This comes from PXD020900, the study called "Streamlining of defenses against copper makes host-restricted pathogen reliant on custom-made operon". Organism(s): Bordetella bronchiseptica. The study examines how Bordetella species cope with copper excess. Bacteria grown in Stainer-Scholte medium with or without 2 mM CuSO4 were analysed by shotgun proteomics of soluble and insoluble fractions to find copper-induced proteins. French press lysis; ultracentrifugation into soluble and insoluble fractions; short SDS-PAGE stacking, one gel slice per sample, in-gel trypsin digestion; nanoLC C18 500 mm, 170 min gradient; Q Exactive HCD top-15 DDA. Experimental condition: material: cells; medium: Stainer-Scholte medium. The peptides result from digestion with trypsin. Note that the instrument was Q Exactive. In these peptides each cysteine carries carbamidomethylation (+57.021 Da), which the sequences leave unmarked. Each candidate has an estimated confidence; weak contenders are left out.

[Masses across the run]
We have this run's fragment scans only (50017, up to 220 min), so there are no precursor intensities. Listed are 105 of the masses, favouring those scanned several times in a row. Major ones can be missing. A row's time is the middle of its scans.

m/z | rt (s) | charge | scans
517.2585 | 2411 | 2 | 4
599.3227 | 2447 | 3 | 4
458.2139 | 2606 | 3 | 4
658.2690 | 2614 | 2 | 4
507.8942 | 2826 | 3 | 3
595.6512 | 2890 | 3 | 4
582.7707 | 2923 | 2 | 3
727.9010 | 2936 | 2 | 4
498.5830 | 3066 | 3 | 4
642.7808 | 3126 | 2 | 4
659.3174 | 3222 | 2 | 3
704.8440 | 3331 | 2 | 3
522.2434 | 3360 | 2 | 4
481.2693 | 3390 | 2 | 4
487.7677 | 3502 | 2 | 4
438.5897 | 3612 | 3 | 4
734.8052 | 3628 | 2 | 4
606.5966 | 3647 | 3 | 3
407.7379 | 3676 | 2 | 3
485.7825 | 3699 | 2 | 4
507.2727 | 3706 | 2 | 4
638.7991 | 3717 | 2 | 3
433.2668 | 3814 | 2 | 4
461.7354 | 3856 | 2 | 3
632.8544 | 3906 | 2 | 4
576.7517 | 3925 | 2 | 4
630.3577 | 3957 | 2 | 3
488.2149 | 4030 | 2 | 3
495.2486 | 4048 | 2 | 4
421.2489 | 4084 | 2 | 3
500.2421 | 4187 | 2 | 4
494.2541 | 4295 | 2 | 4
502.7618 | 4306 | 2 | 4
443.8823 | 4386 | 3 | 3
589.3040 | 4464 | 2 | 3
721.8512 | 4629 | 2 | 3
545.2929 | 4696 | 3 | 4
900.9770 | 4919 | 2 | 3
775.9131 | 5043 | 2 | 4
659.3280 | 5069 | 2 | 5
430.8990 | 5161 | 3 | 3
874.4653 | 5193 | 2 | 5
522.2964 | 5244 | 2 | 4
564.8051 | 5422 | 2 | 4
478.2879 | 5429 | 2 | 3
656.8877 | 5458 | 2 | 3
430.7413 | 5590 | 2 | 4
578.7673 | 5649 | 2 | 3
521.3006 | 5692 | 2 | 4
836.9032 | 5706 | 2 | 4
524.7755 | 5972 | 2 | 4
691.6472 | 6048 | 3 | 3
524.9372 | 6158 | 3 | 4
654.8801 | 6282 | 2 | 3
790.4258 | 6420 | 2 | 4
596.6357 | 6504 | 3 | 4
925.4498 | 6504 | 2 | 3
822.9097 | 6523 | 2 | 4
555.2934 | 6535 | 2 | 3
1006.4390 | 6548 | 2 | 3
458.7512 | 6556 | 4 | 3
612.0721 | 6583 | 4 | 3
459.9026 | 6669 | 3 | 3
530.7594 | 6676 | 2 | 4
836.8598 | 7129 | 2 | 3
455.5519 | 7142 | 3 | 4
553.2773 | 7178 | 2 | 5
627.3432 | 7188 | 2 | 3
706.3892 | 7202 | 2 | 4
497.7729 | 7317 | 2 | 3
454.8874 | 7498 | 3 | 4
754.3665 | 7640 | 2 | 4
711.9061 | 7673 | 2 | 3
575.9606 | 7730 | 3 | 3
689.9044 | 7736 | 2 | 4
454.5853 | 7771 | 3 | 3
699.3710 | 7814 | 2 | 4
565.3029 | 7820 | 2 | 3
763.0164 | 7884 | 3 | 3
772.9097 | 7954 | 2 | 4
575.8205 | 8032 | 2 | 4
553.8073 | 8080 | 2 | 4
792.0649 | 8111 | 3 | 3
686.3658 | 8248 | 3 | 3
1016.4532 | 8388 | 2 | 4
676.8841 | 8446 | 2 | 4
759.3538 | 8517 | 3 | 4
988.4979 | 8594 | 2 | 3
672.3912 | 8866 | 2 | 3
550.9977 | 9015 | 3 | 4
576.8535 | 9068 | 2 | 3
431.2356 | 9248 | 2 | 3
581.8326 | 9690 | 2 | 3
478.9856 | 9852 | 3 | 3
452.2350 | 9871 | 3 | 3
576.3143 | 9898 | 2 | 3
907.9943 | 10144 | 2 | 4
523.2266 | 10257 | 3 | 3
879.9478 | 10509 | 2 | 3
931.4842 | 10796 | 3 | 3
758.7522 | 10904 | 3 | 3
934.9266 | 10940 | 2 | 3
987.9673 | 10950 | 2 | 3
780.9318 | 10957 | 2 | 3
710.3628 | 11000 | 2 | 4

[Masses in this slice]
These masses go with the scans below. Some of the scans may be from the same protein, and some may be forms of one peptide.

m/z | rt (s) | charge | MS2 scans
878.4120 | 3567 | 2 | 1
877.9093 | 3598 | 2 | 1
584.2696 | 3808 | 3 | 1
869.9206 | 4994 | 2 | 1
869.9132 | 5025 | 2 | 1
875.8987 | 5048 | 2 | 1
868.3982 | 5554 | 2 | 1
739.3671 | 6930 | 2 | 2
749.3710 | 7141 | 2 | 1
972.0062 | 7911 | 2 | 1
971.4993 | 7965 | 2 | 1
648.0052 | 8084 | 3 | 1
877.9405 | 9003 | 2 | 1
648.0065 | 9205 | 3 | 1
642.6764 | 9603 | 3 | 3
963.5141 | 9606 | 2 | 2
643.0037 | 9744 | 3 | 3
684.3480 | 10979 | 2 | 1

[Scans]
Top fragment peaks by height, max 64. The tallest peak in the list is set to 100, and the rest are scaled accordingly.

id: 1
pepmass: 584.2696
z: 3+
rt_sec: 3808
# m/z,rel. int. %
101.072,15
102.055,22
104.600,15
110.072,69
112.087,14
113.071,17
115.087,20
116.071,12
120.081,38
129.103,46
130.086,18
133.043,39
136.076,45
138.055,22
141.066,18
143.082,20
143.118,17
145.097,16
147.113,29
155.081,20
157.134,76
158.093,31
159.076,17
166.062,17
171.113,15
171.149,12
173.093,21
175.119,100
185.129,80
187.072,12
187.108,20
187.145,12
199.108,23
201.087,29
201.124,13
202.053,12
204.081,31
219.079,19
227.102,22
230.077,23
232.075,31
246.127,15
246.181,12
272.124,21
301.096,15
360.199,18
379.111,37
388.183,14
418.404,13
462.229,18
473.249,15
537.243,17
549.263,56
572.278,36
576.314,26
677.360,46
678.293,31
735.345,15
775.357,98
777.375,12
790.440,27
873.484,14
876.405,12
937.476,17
Candidate: LAAEAM[Oxidation]SANTPESTGER
Confidence in the match: 0.90
Source protein: KR domain protein (L490_1800, A0ABR4RD11)
Peak assignments:
102.055: imm(E)
112.087: imm(R-NH3)
157.134: a2
158.093: y1-NH3
175.119: y1
185.129: b2
272.124: int AAE
388.183: y7²⁺
462.229: y4
549.263: y5
775.357: y7
876.405: y8

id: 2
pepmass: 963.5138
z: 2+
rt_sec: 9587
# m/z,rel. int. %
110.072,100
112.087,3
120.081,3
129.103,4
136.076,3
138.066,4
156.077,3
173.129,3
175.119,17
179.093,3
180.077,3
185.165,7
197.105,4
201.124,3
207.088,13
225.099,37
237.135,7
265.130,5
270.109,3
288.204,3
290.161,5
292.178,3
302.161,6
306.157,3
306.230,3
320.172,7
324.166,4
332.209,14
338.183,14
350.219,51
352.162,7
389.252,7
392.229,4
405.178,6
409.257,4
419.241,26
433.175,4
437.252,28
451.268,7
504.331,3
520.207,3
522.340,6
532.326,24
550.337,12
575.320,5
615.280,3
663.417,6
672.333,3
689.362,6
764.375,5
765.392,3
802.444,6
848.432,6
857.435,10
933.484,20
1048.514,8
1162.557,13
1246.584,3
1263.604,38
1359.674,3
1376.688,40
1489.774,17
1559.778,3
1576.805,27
Candidate: LVHSIITNDMLNGETIR
Confidence in the match: 0.99
Source protein: KR domain protein (L490_1800, A0ABR4RD11)
Peak assignments:
110.072: imm(H)
112.087: imm(R-NH3)
173.129: int SI-CO
175.119: y1
185.165: a2
197.105: int HS-CO
201.124: int SI
207.088: int HS-H2O
225.099: int HS
237.135: int VH
288.204: y2
306.157: int VHS-H2O
320.172: int HSI-H2O
324.166: int VHS
332.209: b3-H2O
338.183: int HSI
350.219: b3
389.252: y3
409.257: a4
419.241: b4-H2O
437.252: b4
451.268: int HSII
522.340: a5
532.326: b5-H2O
550.337: b5
575.320: y5
663.417: b6
672.333: y6-NH3
689.362: y6
802.444: y7
848.432: y15-H2O²⁺
857.435: y15²⁺
933.484: y8
1048.514: y9
1162.557: y10
1246.584: y11-NH3
1263.604: y11
1376.688: y12
1489.774: y13
1559.778: y14-NH3
1576.805: y14

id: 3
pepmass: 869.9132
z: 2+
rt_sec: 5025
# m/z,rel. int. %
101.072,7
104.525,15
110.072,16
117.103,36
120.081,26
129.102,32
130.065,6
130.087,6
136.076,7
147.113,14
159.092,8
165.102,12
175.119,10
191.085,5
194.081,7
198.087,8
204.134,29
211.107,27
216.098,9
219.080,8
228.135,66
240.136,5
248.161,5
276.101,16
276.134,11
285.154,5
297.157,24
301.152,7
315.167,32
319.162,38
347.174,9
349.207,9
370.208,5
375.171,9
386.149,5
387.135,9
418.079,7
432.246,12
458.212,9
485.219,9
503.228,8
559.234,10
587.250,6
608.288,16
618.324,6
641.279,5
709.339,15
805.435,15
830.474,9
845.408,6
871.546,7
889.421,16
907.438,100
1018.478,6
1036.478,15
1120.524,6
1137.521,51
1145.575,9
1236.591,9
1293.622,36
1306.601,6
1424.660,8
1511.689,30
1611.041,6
Candidate: VQSMGVTEPTTGSDTTK
Confidence in the match: 0.99
Source protein: Acyl-CoA dehydrogenase (L490_0365, A0ABR4R778)
Peak assignments:
101.072: imm(Q)
129.102: y1-H2O
130.087: y1-NH3
147.113: y1
191.085: int SM-CO
198.087: int QS-H2O
211.107: b2-NH3
216.098: int QS
219.080: int SM
228.135: b2
248.161: y2
276.101: int SMG
297.157: b3-H2O
315.167: b3
349.207: y3
375.171: int SMGV
485.219: b5-H2O
503.228: b5
559.234: int PTTGSD
608.288: y6
709.339: y7
889.421: y9-H2O
907.438: y9
1018.478: y10-H2O
1036.478: y10
1137.521: y11
1236.591: y12
1293.622: y13
1424.660: y14
1511.689: y15

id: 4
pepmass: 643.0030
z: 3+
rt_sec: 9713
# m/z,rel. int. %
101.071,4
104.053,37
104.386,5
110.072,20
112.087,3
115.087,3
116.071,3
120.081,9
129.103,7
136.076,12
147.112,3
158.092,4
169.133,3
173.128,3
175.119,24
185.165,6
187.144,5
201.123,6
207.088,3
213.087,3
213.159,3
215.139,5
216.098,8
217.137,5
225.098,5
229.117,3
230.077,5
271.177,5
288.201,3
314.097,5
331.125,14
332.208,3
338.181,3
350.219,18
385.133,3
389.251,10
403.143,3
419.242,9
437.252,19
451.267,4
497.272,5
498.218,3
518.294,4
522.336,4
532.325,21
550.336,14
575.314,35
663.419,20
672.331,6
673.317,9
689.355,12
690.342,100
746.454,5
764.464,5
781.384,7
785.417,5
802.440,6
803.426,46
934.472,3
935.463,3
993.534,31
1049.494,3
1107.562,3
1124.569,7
Relative to scan 2, this peptide measures about 0.97 Da heavier. Recurring here: scan 2's b3, b4, b5, b6, y1, y2, y3 and y5. Shifted by that mass: that scan's y6 to 690.342, y7 to 803.426, y8 to 934.472, y9 to 1049.494.
Candidate: LVHSIITNDMLN[Deamidated]GETIR
Confidence in the match: 0.99
Source protein: KR domain protein (L490_1800, A0ABR4RD11)
Peak assignments:
104.053: imm(M)
110.072: imm(H)
112.087: imm(R-NH3)
158.092: y1-NH3
173.128: int SI-CO
175.119: y1
185.165: a2
187.144: int IT-CO
201.123: int SI
207.088: int HS-H2O
213.159: b2
215.139: int IT
216.098: int TN
225.098: int HS
229.117: int LN[Deamidated]
230.077: int ND
271.177: y2-NH3
288.201: y2
331.125: int TND
338.181: int HSI
350.219: b3
389.251: y3
403.143: int N[Deamidated]GET
419.242: b4-H2O
437.252: b4
451.267: int HSII
497.272: b9²⁺
518.294: y4
522.336: a5
532.325: b5-H2O
550.336: b5
575.314: y5
663.419: b6
672.331: y6-H2O
673.317: y6-NH3
690.342: y6
746.454: b7-H2O
764.464: b7
785.417: y7-H2O
803.426: y7
934.472: y8
993.534: b9
1049.494: y9
1124.569: b10

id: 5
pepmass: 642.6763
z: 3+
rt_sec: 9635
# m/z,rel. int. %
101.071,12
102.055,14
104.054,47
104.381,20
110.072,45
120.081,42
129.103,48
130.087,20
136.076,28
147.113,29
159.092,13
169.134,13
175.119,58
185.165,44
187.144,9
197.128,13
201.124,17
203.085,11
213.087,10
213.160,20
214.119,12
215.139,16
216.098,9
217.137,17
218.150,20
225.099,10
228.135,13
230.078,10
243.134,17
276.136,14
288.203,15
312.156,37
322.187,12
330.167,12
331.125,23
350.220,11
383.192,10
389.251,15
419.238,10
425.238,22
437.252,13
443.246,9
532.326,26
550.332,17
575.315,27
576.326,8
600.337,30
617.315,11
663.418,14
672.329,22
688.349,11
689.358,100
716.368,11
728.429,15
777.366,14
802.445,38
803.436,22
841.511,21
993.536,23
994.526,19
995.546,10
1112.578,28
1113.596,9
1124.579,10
Same neutral mass as scan 2, in a different charge state. The peaks in common include scan 2's b5, b6, y1, y2, y3, y5, y6 and y7.
Candidate: LVHSIITNDMLNGETIR
Confidence in the match: 0.99
Source protein: KR domain protein (L490_1800, A0ABR4RD11)
Peak assignments:
102.055: imm(E)
104.054: imm(M)
110.072: imm(H)
175.119: y1
185.165: a2
187.144: int IT-CO
197.128: int IT-H2O
201.124: int SI
213.160: b2
215.139: int IT
216.098: int TN
225.099: int HS
228.135: int LN
230.078: int ND
288.203: y2
331.125: int TND
350.220: b3
389.251: y3
419.238: b4-H2O
437.252: b4
532.326: b5-H2O
550.332: b5
575.315: y5
663.418: b6
672.329: y6-NH3
689.358: y6
802.445: y7
993.536: b9
1124.579: b10

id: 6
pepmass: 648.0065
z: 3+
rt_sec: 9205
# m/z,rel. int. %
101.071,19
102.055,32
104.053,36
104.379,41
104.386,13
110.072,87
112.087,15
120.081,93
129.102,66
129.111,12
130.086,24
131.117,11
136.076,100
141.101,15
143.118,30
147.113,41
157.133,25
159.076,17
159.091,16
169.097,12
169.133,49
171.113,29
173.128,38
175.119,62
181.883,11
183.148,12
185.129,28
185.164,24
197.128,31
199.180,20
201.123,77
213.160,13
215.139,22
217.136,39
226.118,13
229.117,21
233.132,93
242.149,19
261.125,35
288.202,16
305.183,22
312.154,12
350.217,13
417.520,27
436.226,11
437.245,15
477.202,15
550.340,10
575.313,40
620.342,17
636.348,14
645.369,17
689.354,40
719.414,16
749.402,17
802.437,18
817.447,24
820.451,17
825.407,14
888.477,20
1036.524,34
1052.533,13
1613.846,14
Relative to scan 2, this peptide measures about 15.98 Da heavier. Recurring here: scan 2's b3, b4, b5, y1, y2, y5, y6 and y7.
Candidate: LVHSIITNDM[Oxidation]LNGETIR
Confidence in the match: 0.99
Source protein: KR domain protein (L490_1800, A0ABR4RD11)
Peak assignments:
102.055: imm(E)
104.053: imm(M)
110.072: imm(H)
112.087: imm(R-NH3)
175.119: y1
185.164: a2
213.160: b2
288.202: y2
350.217: b3
437.245: b4
550.340: b5
575.313: y5
689.354: y6
802.437: y7

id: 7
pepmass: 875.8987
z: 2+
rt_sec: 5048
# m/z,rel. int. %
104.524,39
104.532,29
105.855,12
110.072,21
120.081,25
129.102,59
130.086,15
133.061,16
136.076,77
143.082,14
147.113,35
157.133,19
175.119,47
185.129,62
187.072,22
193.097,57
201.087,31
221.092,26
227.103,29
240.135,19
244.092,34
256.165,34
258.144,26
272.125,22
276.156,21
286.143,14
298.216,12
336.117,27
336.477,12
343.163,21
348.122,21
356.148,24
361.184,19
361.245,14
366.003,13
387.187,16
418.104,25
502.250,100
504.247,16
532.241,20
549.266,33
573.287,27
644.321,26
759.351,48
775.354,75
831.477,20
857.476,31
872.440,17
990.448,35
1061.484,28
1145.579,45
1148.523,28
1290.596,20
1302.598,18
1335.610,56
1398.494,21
The same neutral mass as scan 1, in a different charge state, but 21 min later. Recurring here: that scan's b2, y1, y5 and y7.
Candidate: LAAEAM[Oxidation]SANTPESTGER
Confidence in the match: 0.99
Source protein: KR domain protein (L490_1800, A0ABR4RD11)
Peak assignments:
157.133: a2
175.119: y1
185.129: b2
256.165: b3
272.125: int AAE
343.163: int AAEA
348.122: int EAM[Oxidation]
361.184: y3
532.241: y5-NH3
549.266: y5
775.354: y7
990.448: y9
1061.484: y10
1148.523: y11
1302.598: y13-CH4SO

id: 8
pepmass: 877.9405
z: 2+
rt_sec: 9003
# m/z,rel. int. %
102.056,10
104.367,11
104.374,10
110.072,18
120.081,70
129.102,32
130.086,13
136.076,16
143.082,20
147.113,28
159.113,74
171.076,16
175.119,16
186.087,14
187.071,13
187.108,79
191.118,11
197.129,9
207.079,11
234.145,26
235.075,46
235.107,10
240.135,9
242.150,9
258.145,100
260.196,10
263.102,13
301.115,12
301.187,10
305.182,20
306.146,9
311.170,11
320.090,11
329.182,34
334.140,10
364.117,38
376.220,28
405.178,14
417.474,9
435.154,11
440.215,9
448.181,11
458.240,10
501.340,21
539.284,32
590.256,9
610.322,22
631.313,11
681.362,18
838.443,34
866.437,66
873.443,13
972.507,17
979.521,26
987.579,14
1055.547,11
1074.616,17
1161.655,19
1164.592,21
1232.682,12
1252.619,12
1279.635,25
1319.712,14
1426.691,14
Candidate: SVAAFDGQIGQAAYAASK
Confidence in the match: 0.99
Source protein: KR domain protein (L490_1800, A0ABR4RD11)
Peak assignments:
120.081: imm(F)
129.102: y1-H2O
130.086: y1-NH3
136.076: imm(Y)
143.082: int AA
147.113: y1
159.113: a2
186.087: int GQ
187.108: b2
234.145: y2
235.107: int AY
240.135: b3-H2O
242.150: int QI
258.145: b3
263.102: int FD
301.115: int DGQ
301.187: a4
305.182: y3
306.146: int AAY
311.170: b4-H2O
329.182: b4
334.140: int AFD
376.220: y4
405.178: int AAFD
448.181: int FDGQ
458.240: b5-H2O
539.284: y5
610.322: y6
631.313: y13-H2O²⁺
681.362: y7
866.437: y9
979.521: y10
1164.592: y12
1279.635: y13
1426.691: y14

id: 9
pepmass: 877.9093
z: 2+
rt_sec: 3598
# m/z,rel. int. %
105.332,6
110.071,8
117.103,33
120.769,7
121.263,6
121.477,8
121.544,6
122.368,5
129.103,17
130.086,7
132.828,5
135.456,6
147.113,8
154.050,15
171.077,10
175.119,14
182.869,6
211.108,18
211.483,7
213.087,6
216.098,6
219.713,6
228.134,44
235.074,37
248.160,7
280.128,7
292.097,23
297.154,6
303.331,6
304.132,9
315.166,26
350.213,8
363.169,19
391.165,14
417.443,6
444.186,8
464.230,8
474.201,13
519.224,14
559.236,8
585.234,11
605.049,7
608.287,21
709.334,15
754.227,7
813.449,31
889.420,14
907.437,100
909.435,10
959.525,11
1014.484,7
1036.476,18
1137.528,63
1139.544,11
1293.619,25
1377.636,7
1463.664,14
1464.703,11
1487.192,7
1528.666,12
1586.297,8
Compared with scan 3, this peptide measures about 15.99 Da heavier. Recurring here: that scan's y1, y2, y6, y7, y9, y10, y11 and y13. Shifted by that mass: scan 3's b5 to 519.224.
Candidate: VQSM[Oxidation]GVTEPTTGSDTTK
Confidence in the match: 0.99
Source protein: Acyl-CoA dehydrogenase (L490_0365, A0ABR4R778)
Peak assignments:
129.103: y1-H2O
130.086: y1-NH3
147.113: y1
211.108: b2-NH3
216.098: int QS
228.134: b2
235.074: int SM[Oxidation]
248.160: y2
292.097: int SM[Oxidation]G
297.154: b3-H2O
304.132: int M[Oxidation]GV
315.166: b3
391.165: int SM[Oxidation]GV
444.186: b4-H2O
464.230: y4
519.224: b5
559.236: int PTTGSD
608.287: y6
709.334: y7
889.420: y9-H2O
907.437: y9
1036.476: y10
1137.528: y11
1293.619: y13

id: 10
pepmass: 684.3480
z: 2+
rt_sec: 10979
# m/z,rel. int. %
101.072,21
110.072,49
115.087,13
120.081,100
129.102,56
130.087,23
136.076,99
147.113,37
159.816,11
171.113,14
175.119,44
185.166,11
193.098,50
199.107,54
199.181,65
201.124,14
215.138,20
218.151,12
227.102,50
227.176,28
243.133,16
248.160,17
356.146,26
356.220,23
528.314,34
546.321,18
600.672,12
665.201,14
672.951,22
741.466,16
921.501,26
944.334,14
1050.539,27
Candidate: GYPEEFVNALTK
Confidence in the match: 0.85
Source protein: Acyl-CoA dehydrogenase (L490_0365, A0ABR4R778)
Peak assignments:
120.081: imm(F)
129.102: y1-H2O
130.087: y1-NH3
136.076: imm(Y)
147.113: y1
193.098: a2
199.107: int PE-CO
215.138: int LT
227.102: int PE
248.160: y2
356.146: int PEE
528.314: y5-H2O
546.321: y5
921.501: y8
1050.539: y9

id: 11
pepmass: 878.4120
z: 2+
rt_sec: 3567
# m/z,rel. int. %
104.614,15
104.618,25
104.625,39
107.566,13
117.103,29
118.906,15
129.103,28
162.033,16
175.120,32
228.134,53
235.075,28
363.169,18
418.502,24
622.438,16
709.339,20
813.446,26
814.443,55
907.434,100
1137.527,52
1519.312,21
Candidate: VQSM[Oxidation]GVTEPTTGSDTTK isolated at M+1
Confidence in the match: 0.90
Source protein: Acyl-CoA dehydrogenase (L490_0365, A0ABR4R778)
Peak assignments:
129.103: y1-H2O
228.134: b2
709.339: y7
907.434: y9
1137.527: y11

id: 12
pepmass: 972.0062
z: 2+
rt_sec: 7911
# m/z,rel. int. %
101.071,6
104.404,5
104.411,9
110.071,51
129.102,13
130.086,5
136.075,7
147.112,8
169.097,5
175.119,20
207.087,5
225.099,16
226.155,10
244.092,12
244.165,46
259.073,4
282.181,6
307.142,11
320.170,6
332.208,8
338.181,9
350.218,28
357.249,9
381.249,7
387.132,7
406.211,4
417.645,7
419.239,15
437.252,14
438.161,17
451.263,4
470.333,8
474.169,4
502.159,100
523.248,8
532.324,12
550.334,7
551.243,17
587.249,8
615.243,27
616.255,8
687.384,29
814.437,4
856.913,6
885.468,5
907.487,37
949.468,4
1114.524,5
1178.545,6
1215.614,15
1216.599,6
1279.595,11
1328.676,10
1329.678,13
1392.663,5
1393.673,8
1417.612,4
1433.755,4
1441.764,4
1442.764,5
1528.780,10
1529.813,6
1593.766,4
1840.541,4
Candidate: LVHSIITNDM[Oxidation]LNGETIR isolated at M+1
Confidence in the match: 0.90
Source protein: KR domain protein (L490_1800, A0ABR4RD11)
Peak assignments:
110.071: imm(H)
175.119: y1
320.170: int HSI-H2O
332.208: b3-H2O
338.181: int HSI
350.218: b3
419.239: b4-H2O
437.252: b4
451.263: int HSII
532.324: b5-H2O
550.334: b5
856.913: y15-NH3²⁺
949.468: y8
1178.545: y10
1279.595: y11
1328.676: y12-CH4SO
1329.678: y12-CH4SO+i
1392.663: y12
1393.673: y12+i
1441.764: y13-CH4SO
1442.764: y13-CH4SO+i

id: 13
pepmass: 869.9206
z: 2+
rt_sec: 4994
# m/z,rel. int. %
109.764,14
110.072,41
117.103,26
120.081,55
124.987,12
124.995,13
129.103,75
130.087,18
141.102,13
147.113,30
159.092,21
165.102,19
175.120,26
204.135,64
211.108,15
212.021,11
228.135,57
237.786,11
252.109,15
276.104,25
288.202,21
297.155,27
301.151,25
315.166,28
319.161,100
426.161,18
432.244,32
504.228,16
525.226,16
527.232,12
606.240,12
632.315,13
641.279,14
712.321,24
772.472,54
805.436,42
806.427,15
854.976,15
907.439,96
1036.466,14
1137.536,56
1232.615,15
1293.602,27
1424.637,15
The same precursor as scan 3. The peaks in common include that scan's b2, b3, y1, y9, y10, y11, y13 and y14.
Candidate: VQSMGVTEPTTGSDTTK
Confidence in the match: 0.90
Source protein: Acyl-CoA dehydrogenase (L490_0365, A0ABR4R778)
Peak assignments:
129.103: y1-H2O
130.087: y1-NH3
147.113: y1
211.108: b2-NH3
228.135: b2
297.155: b3-H2O
315.166: b3
907.439: y9
1036.466: y10
1137.536: y11
1293.602: y13
1424.637: y14

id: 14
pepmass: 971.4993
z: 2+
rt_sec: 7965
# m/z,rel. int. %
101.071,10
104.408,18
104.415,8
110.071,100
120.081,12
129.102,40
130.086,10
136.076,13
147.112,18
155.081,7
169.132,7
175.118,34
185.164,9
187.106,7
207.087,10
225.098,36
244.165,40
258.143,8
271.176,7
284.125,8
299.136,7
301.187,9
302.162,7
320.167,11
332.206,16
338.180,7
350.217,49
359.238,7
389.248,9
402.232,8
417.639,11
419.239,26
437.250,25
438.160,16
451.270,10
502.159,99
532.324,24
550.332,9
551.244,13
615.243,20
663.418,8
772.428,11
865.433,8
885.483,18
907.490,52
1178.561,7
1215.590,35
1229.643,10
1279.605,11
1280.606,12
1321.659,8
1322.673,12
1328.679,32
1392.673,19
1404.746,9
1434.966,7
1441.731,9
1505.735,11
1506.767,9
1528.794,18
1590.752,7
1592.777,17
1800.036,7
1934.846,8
Same neutral mass as scan 6, in a different charge state, but 21 min earlier. The peaks in common include that scan's b3, b4, b5 and y1.
Candidate: LVHSIITNDM[Oxidation]LNGETIR
Confidence in the match: 0.90
Source protein: KR domain protein (L490_1800, A0ABR4RD11)
Peak assignments:
110.071: imm(H)
175.118: y1
185.164: a2
271.176: y2-NH3
332.206: b3-H2O
338.180: int HSI
350.217: b3
389.248: y3
419.239: b4-H2O
437.250: b4
532.324: b5-H2O
550.332: b5
663.418: b6
865.433: y15²⁺
1178.561: y10
1215.590: y11-CH4SO
1279.605: y11
1280.606: y11+i
1328.679: y12-CH4SO
1392.673: y12
1505.735: y13
1528.794: y14-CH4SO
1592.777: y14

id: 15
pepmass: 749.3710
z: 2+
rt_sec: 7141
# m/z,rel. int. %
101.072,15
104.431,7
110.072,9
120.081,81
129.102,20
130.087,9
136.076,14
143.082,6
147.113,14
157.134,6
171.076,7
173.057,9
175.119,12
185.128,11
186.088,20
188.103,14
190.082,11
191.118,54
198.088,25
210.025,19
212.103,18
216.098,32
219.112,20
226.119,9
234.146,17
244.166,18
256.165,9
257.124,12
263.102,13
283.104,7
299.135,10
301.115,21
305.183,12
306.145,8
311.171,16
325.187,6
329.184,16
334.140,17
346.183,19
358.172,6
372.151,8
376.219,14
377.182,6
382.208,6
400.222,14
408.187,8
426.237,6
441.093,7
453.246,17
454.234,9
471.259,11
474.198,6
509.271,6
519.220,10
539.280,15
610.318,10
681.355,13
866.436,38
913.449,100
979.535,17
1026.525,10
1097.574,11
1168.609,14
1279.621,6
Against scan 8, this peptide measures about 257.14 Da lighter. Recurring here: scan 8's y2, y3, y4, y5, y6, y7, y9 and y13.
Candidate: AFDGQIGQAAYAASK
Confidence in the match: 0.99
Source protein: KR domain protein (L490_1800, A0ABR4RD11)
Peak assignments:
101.072: imm(Q)
120.081: imm(F)
129.102: y1-H2O
130.087: y1-NH3
136.076: imm(Y)
147.113: y1
191.118: a2
219.112: b2
234.146: y2
257.124: int GQA
301.115: int DGQ
305.183: y3
306.145: a3
334.140: b3
376.219: y4
377.182: int AAYA
519.220: b5
539.280: y5
610.318: y6
681.355: y7
866.436: y9
1279.621: y13

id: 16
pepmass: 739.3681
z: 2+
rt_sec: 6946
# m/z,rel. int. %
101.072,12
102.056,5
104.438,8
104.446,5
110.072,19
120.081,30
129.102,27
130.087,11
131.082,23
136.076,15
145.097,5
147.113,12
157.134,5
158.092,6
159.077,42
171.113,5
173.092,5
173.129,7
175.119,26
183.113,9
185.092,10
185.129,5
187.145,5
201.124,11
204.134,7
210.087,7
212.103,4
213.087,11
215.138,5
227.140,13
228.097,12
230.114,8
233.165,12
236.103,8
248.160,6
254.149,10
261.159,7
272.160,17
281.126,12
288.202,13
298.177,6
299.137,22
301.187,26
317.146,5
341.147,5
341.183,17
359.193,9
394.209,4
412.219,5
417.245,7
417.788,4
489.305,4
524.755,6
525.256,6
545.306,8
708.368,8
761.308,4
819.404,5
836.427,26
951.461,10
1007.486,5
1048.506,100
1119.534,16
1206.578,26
Candidate: SALSAPDQYQEIR
Confidence in the match: 0.99
Source protein: Acyl-CoA dehydrogenase (L490_0365, A0ABR4R778)
Peak assignments:
101.072: imm(Q)
102.056: imm(E)
131.082: a2
136.076: imm(Y)
157.134: int AL-CO
158.092: y1-NH3
159.077: b2
173.129: int LS-CO
175.119: y1
183.113: int LS-H2O
185.092: int PD-CO
185.129: int AL
201.124: int LS
213.087: int PD
254.149: b3-H2O
272.160: b3
288.202: y2
341.147: int PDQ
341.183: b4-H2O
359.193: b4
412.219: b5-H2O
417.245: y3
524.755: y8²⁺
525.256: y8²⁺+i
545.306: y4
708.368: y5
761.308: int PDQYQE
819.404: y6-NH3
836.427: y6
951.461: y7
1048.506: y8
1119.534: y9
1206.578: y10

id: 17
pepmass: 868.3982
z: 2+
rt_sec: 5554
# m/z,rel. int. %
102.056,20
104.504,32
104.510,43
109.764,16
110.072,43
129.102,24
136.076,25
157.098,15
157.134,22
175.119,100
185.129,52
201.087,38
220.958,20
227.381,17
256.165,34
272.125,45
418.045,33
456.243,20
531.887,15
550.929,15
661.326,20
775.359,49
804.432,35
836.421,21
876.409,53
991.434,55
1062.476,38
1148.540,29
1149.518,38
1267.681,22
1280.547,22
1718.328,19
Relative to scan 7, this peptide measures about 15.00 Da lighter. The peaks in common include scan 7's b2, b3, y1 and y7.
Candidate: LAAEAMSAN[Deamidated]TPESTGER
Confidence in the match: 0.99
Source protein: KR domain protein (L490_1800, A0ABR4RD11)
Peak assignments:
102.056: imm(E)
157.134: a2
175.119: y1
185.129: b2
201.087: int AE
256.165: b3
272.125: int AAE
456.243: b5
775.359: y7
876.409: y8
991.434: y9
1062.476: y10
1149.518: y11
1280.547: y12

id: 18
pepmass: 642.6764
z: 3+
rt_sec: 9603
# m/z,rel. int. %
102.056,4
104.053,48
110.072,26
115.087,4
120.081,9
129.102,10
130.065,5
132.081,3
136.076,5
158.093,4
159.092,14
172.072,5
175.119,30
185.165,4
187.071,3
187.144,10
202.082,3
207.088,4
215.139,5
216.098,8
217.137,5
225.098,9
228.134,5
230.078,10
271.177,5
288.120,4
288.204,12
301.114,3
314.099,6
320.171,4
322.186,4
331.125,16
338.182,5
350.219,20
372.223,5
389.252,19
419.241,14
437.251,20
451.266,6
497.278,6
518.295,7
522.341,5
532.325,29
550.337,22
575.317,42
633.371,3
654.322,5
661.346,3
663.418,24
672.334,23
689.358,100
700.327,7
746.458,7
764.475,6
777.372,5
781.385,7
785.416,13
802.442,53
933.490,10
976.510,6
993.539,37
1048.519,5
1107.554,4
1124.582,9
Same precursor as scan 5. Recurring here: scan 5's b9, b10, y1, y2, y3, y5, y6 and y7.
Candidate: LVHSIITNDMLNGETIR
Confidence in the match: 0.99
Source protein: KR domain protein (L490_1800, A0ABR4RD11)
Peak assignments:
102.056: imm(E)
104.053: imm(M)
110.072: imm(H)
158.093: y1-NH3
172.072: int NG
175.119: y1
185.165: a2
187.071: int GE
187.144: int IT-CO
202.082: int ND-CO
207.088: int HS-H2O
215.139: int IT
216.098: int TN
225.098: int HS
228.134: int LN
230.078: int ND
271.177: y2-NH3
288.120: int GET
288.204: y2
301.114: int NGE
320.171: int HSI-H2O
331.125: int TND
338.182: int HSI
350.219: b3
372.223: y3-NH3
389.252: y3
419.241: b4-H2O
437.251: b4
451.266: int HSII
497.278: b9²⁺
518.295: y4
522.341: a5
532.325: b5-H2O
550.337: b5
575.317: y5
663.418: b6
672.334: y6-NH3
689.358: y6
746.458: b7-H2O
764.475: b7
785.416: y7-NH3
802.442: y7
933.490: y8
976.510: b9-NH3
993.539: b9
1048.519: y9
1107.554: b10-NH3
1124.582: b10

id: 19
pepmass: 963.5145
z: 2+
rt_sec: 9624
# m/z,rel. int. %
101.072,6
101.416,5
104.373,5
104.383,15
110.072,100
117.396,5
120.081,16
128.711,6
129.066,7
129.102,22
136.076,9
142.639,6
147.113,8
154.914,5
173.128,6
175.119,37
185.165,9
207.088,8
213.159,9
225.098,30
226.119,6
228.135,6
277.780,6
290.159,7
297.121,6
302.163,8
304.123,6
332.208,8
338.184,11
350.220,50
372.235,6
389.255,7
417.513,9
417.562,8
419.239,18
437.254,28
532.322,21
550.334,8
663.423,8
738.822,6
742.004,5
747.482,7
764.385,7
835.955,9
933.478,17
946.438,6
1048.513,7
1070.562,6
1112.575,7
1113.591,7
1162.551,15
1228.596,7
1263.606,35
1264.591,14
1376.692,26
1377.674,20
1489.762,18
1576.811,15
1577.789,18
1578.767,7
Same precursor as scan 2. The peaks in common include that scan's y3, y8, y9, y10, y11, y12, y13 and y14.
Candidate: LVHSIITNDMLNGETIR
Confidence in the match: 0.99
Source protein: KR domain protein (L490_1800, A0ABR4RD11)
Peak assignments:
110.072: imm(H)
175.119: y1
185.165: a2
207.088: int HS-H2O
213.159: b2
225.098: int HS
228.135: int LN
332.208: b3-H2O
338.184: int HSI
350.220: b3
389.255: y3
419.239: b4-H2O
437.254: b4
532.322: b5-H2O
550.334: b5
663.423: b6
933.478: y8
1048.513: y9
1162.551: y10
1263.606: y11
1376.692: y12
1489.762: y13
1576.811: y14

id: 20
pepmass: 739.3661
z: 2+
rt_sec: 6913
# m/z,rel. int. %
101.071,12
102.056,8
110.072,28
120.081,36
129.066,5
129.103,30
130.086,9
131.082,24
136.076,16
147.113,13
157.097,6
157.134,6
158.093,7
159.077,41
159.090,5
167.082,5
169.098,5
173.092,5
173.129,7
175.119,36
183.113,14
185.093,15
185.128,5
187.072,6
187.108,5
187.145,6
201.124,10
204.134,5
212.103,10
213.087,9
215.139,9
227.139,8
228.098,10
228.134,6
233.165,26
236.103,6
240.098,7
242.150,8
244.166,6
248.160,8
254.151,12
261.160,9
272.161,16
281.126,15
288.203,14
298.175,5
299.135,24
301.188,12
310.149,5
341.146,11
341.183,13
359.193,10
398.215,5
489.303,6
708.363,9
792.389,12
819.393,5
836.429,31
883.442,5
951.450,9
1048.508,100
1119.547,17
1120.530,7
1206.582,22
The same precursor as scan 16. Shared peaks include scan 16's y1, y2, y5, y6, y7, y8, y9 and y10.
Candidate: SALSAPDQYQEIR
Confidence in the match: 0.99
Source protein: Acyl-CoA dehydrogenase (L490_0365, A0ABR4R778)
Peak assignments:
101.071: imm(Q)
102.056: imm(E)
131.082: a2
136.076: imm(Y)
157.134: int AL-CO
158.093: y1-NH3
159.077: b2
169.098: int AP
173.129: int LS-CO
175.119: y1
183.113: int LS-H2O
185.093: int PD-CO
185.128: int AL
201.124: int LS
213.087: int PD
244.166: a3
254.151: b3-H2O
272.161: b3
288.203: y2
341.146: int PDQ
341.183: b4-H2O
359.193: b4
708.363: y5
836.429: y6
951.450: y7
1048.508: y8
1119.547: y9
1206.582: y10

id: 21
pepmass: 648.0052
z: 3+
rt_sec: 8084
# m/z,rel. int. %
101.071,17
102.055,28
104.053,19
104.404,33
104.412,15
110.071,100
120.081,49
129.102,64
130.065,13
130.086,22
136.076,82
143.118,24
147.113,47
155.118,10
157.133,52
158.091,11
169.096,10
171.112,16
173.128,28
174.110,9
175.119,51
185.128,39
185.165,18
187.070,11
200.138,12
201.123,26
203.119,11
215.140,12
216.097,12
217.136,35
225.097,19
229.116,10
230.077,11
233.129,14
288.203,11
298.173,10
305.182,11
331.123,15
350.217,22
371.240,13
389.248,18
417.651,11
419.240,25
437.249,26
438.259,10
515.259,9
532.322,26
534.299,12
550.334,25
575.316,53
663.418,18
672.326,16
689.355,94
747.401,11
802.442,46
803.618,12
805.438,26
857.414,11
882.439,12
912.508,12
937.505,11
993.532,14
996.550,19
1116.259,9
Same precursor as scan 6, but 19 min earlier. The peaks in common include that scan's b3, b4, b5, y1, y2, y5, y6 and y7.
Candidate: LVHSIITNDM[Oxidation]LNGETIR
Confidence in the match: 0.99
Source protein: KR domain protein (L490_1800, A0ABR4RD11)
Peak assignments:
102.055: imm(E)
104.053: imm(M)
110.071: imm(H)
158.091: y1-NH3
175.119: y1
185.165: a2
288.203: y2
331.123: int TND
350.217: b3
371.240: y3-H2O
389.248: y3
419.240: b4-H2O
437.249: b4
532.322: b5-H2O
550.334: b5
575.316: y5
663.418: b6
672.326: y6-NH3
689.355: y6
802.442: y7
993.532: b9

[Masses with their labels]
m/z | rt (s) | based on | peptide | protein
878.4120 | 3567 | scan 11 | VQSM[Oxidation]GVTEPTTGSDTTK isolated at M+1 | Acyl-CoA dehydrogenase (A0ABR4R778)
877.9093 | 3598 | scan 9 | VQSM[Oxidation]GVTEPTTGSDTTK | Acyl-CoA dehydrogenase (A0ABR4R778)
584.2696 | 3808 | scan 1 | LAAEAM[Oxidation]SANTPESTGER | KR domain protein (A0ABR4RD11)
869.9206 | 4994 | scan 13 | VQSMGVTEPTTGSDTTK | Acyl-CoA dehydrogenase (A0ABR4R778)
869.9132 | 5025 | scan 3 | VQSMGVTEPTTGSDTTK | Acyl-CoA dehydrogenase (A0ABR4R778)
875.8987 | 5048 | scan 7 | LAAEAM[Oxidation]SANTPESTGER | KR domain protein (A0ABR4RD11)
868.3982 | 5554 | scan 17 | LAAEAMSAN[Deamidated]TPESTGER | KR domain protein (A0ABR4RD11)
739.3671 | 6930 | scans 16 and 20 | SALSAPDQYQEIR | Acyl-CoA dehydrogenase (A0ABR4R778)
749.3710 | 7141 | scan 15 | AFDGQIGQAAYAASK | KR domain protein (A0ABR4RD11)
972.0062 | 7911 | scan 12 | LVHSIITNDM[Oxidation]LNGETIR isolated at M+1 | KR domain protein (A0ABR4RD11)
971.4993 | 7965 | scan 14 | LVHSIITNDM[Oxidation]LNGETIR | KR domain protein (A0ABR4RD11)
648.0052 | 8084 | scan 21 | LVHSIITNDM[Oxidation]LNGETIR | KR domain protein (A0ABR4RD11)
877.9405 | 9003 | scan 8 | SVAAFDGQIGQAAYAASK | KR domain protein (A0ABR4RD11)
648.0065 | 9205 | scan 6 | LVHSIITNDM[Oxidation]LNGETIR | KR domain protein (A0ABR4RD11)
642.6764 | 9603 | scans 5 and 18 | LVHSIITNDMLNGETIR | KR domain protein (A0ABR4RD11)
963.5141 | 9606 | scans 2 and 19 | LVHSIITNDMLNGETIR | KR domain protein (A0ABR4RD11)
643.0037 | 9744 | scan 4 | LVHSIITNDMLN[Deamidated]GETIR | KR domain protein (A0ABR4RD11)
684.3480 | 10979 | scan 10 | GYPEEFVNALTK | Acyl-CoA dehydrogenase (A0ABR4R778)

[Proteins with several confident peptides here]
- Scans 1, 2, 4, 5, 6, 7, 8, 12, 14, 15, 17, 18, 19 and 21: 4 peptides of KR domain protein (L490_1800, A0ABR4RD11). These scans cover residues 121-137, 145-162 and 226-242 of its 252 residues.
- Scans 3, 9, 10, 11, 13, 16 and 20: 3 peptides of Acyl-CoA dehydrogenase (L490_0365, A0ABR4R778). These scans cover residues 2-14, 37-48 and 120-136 of its 388 residues.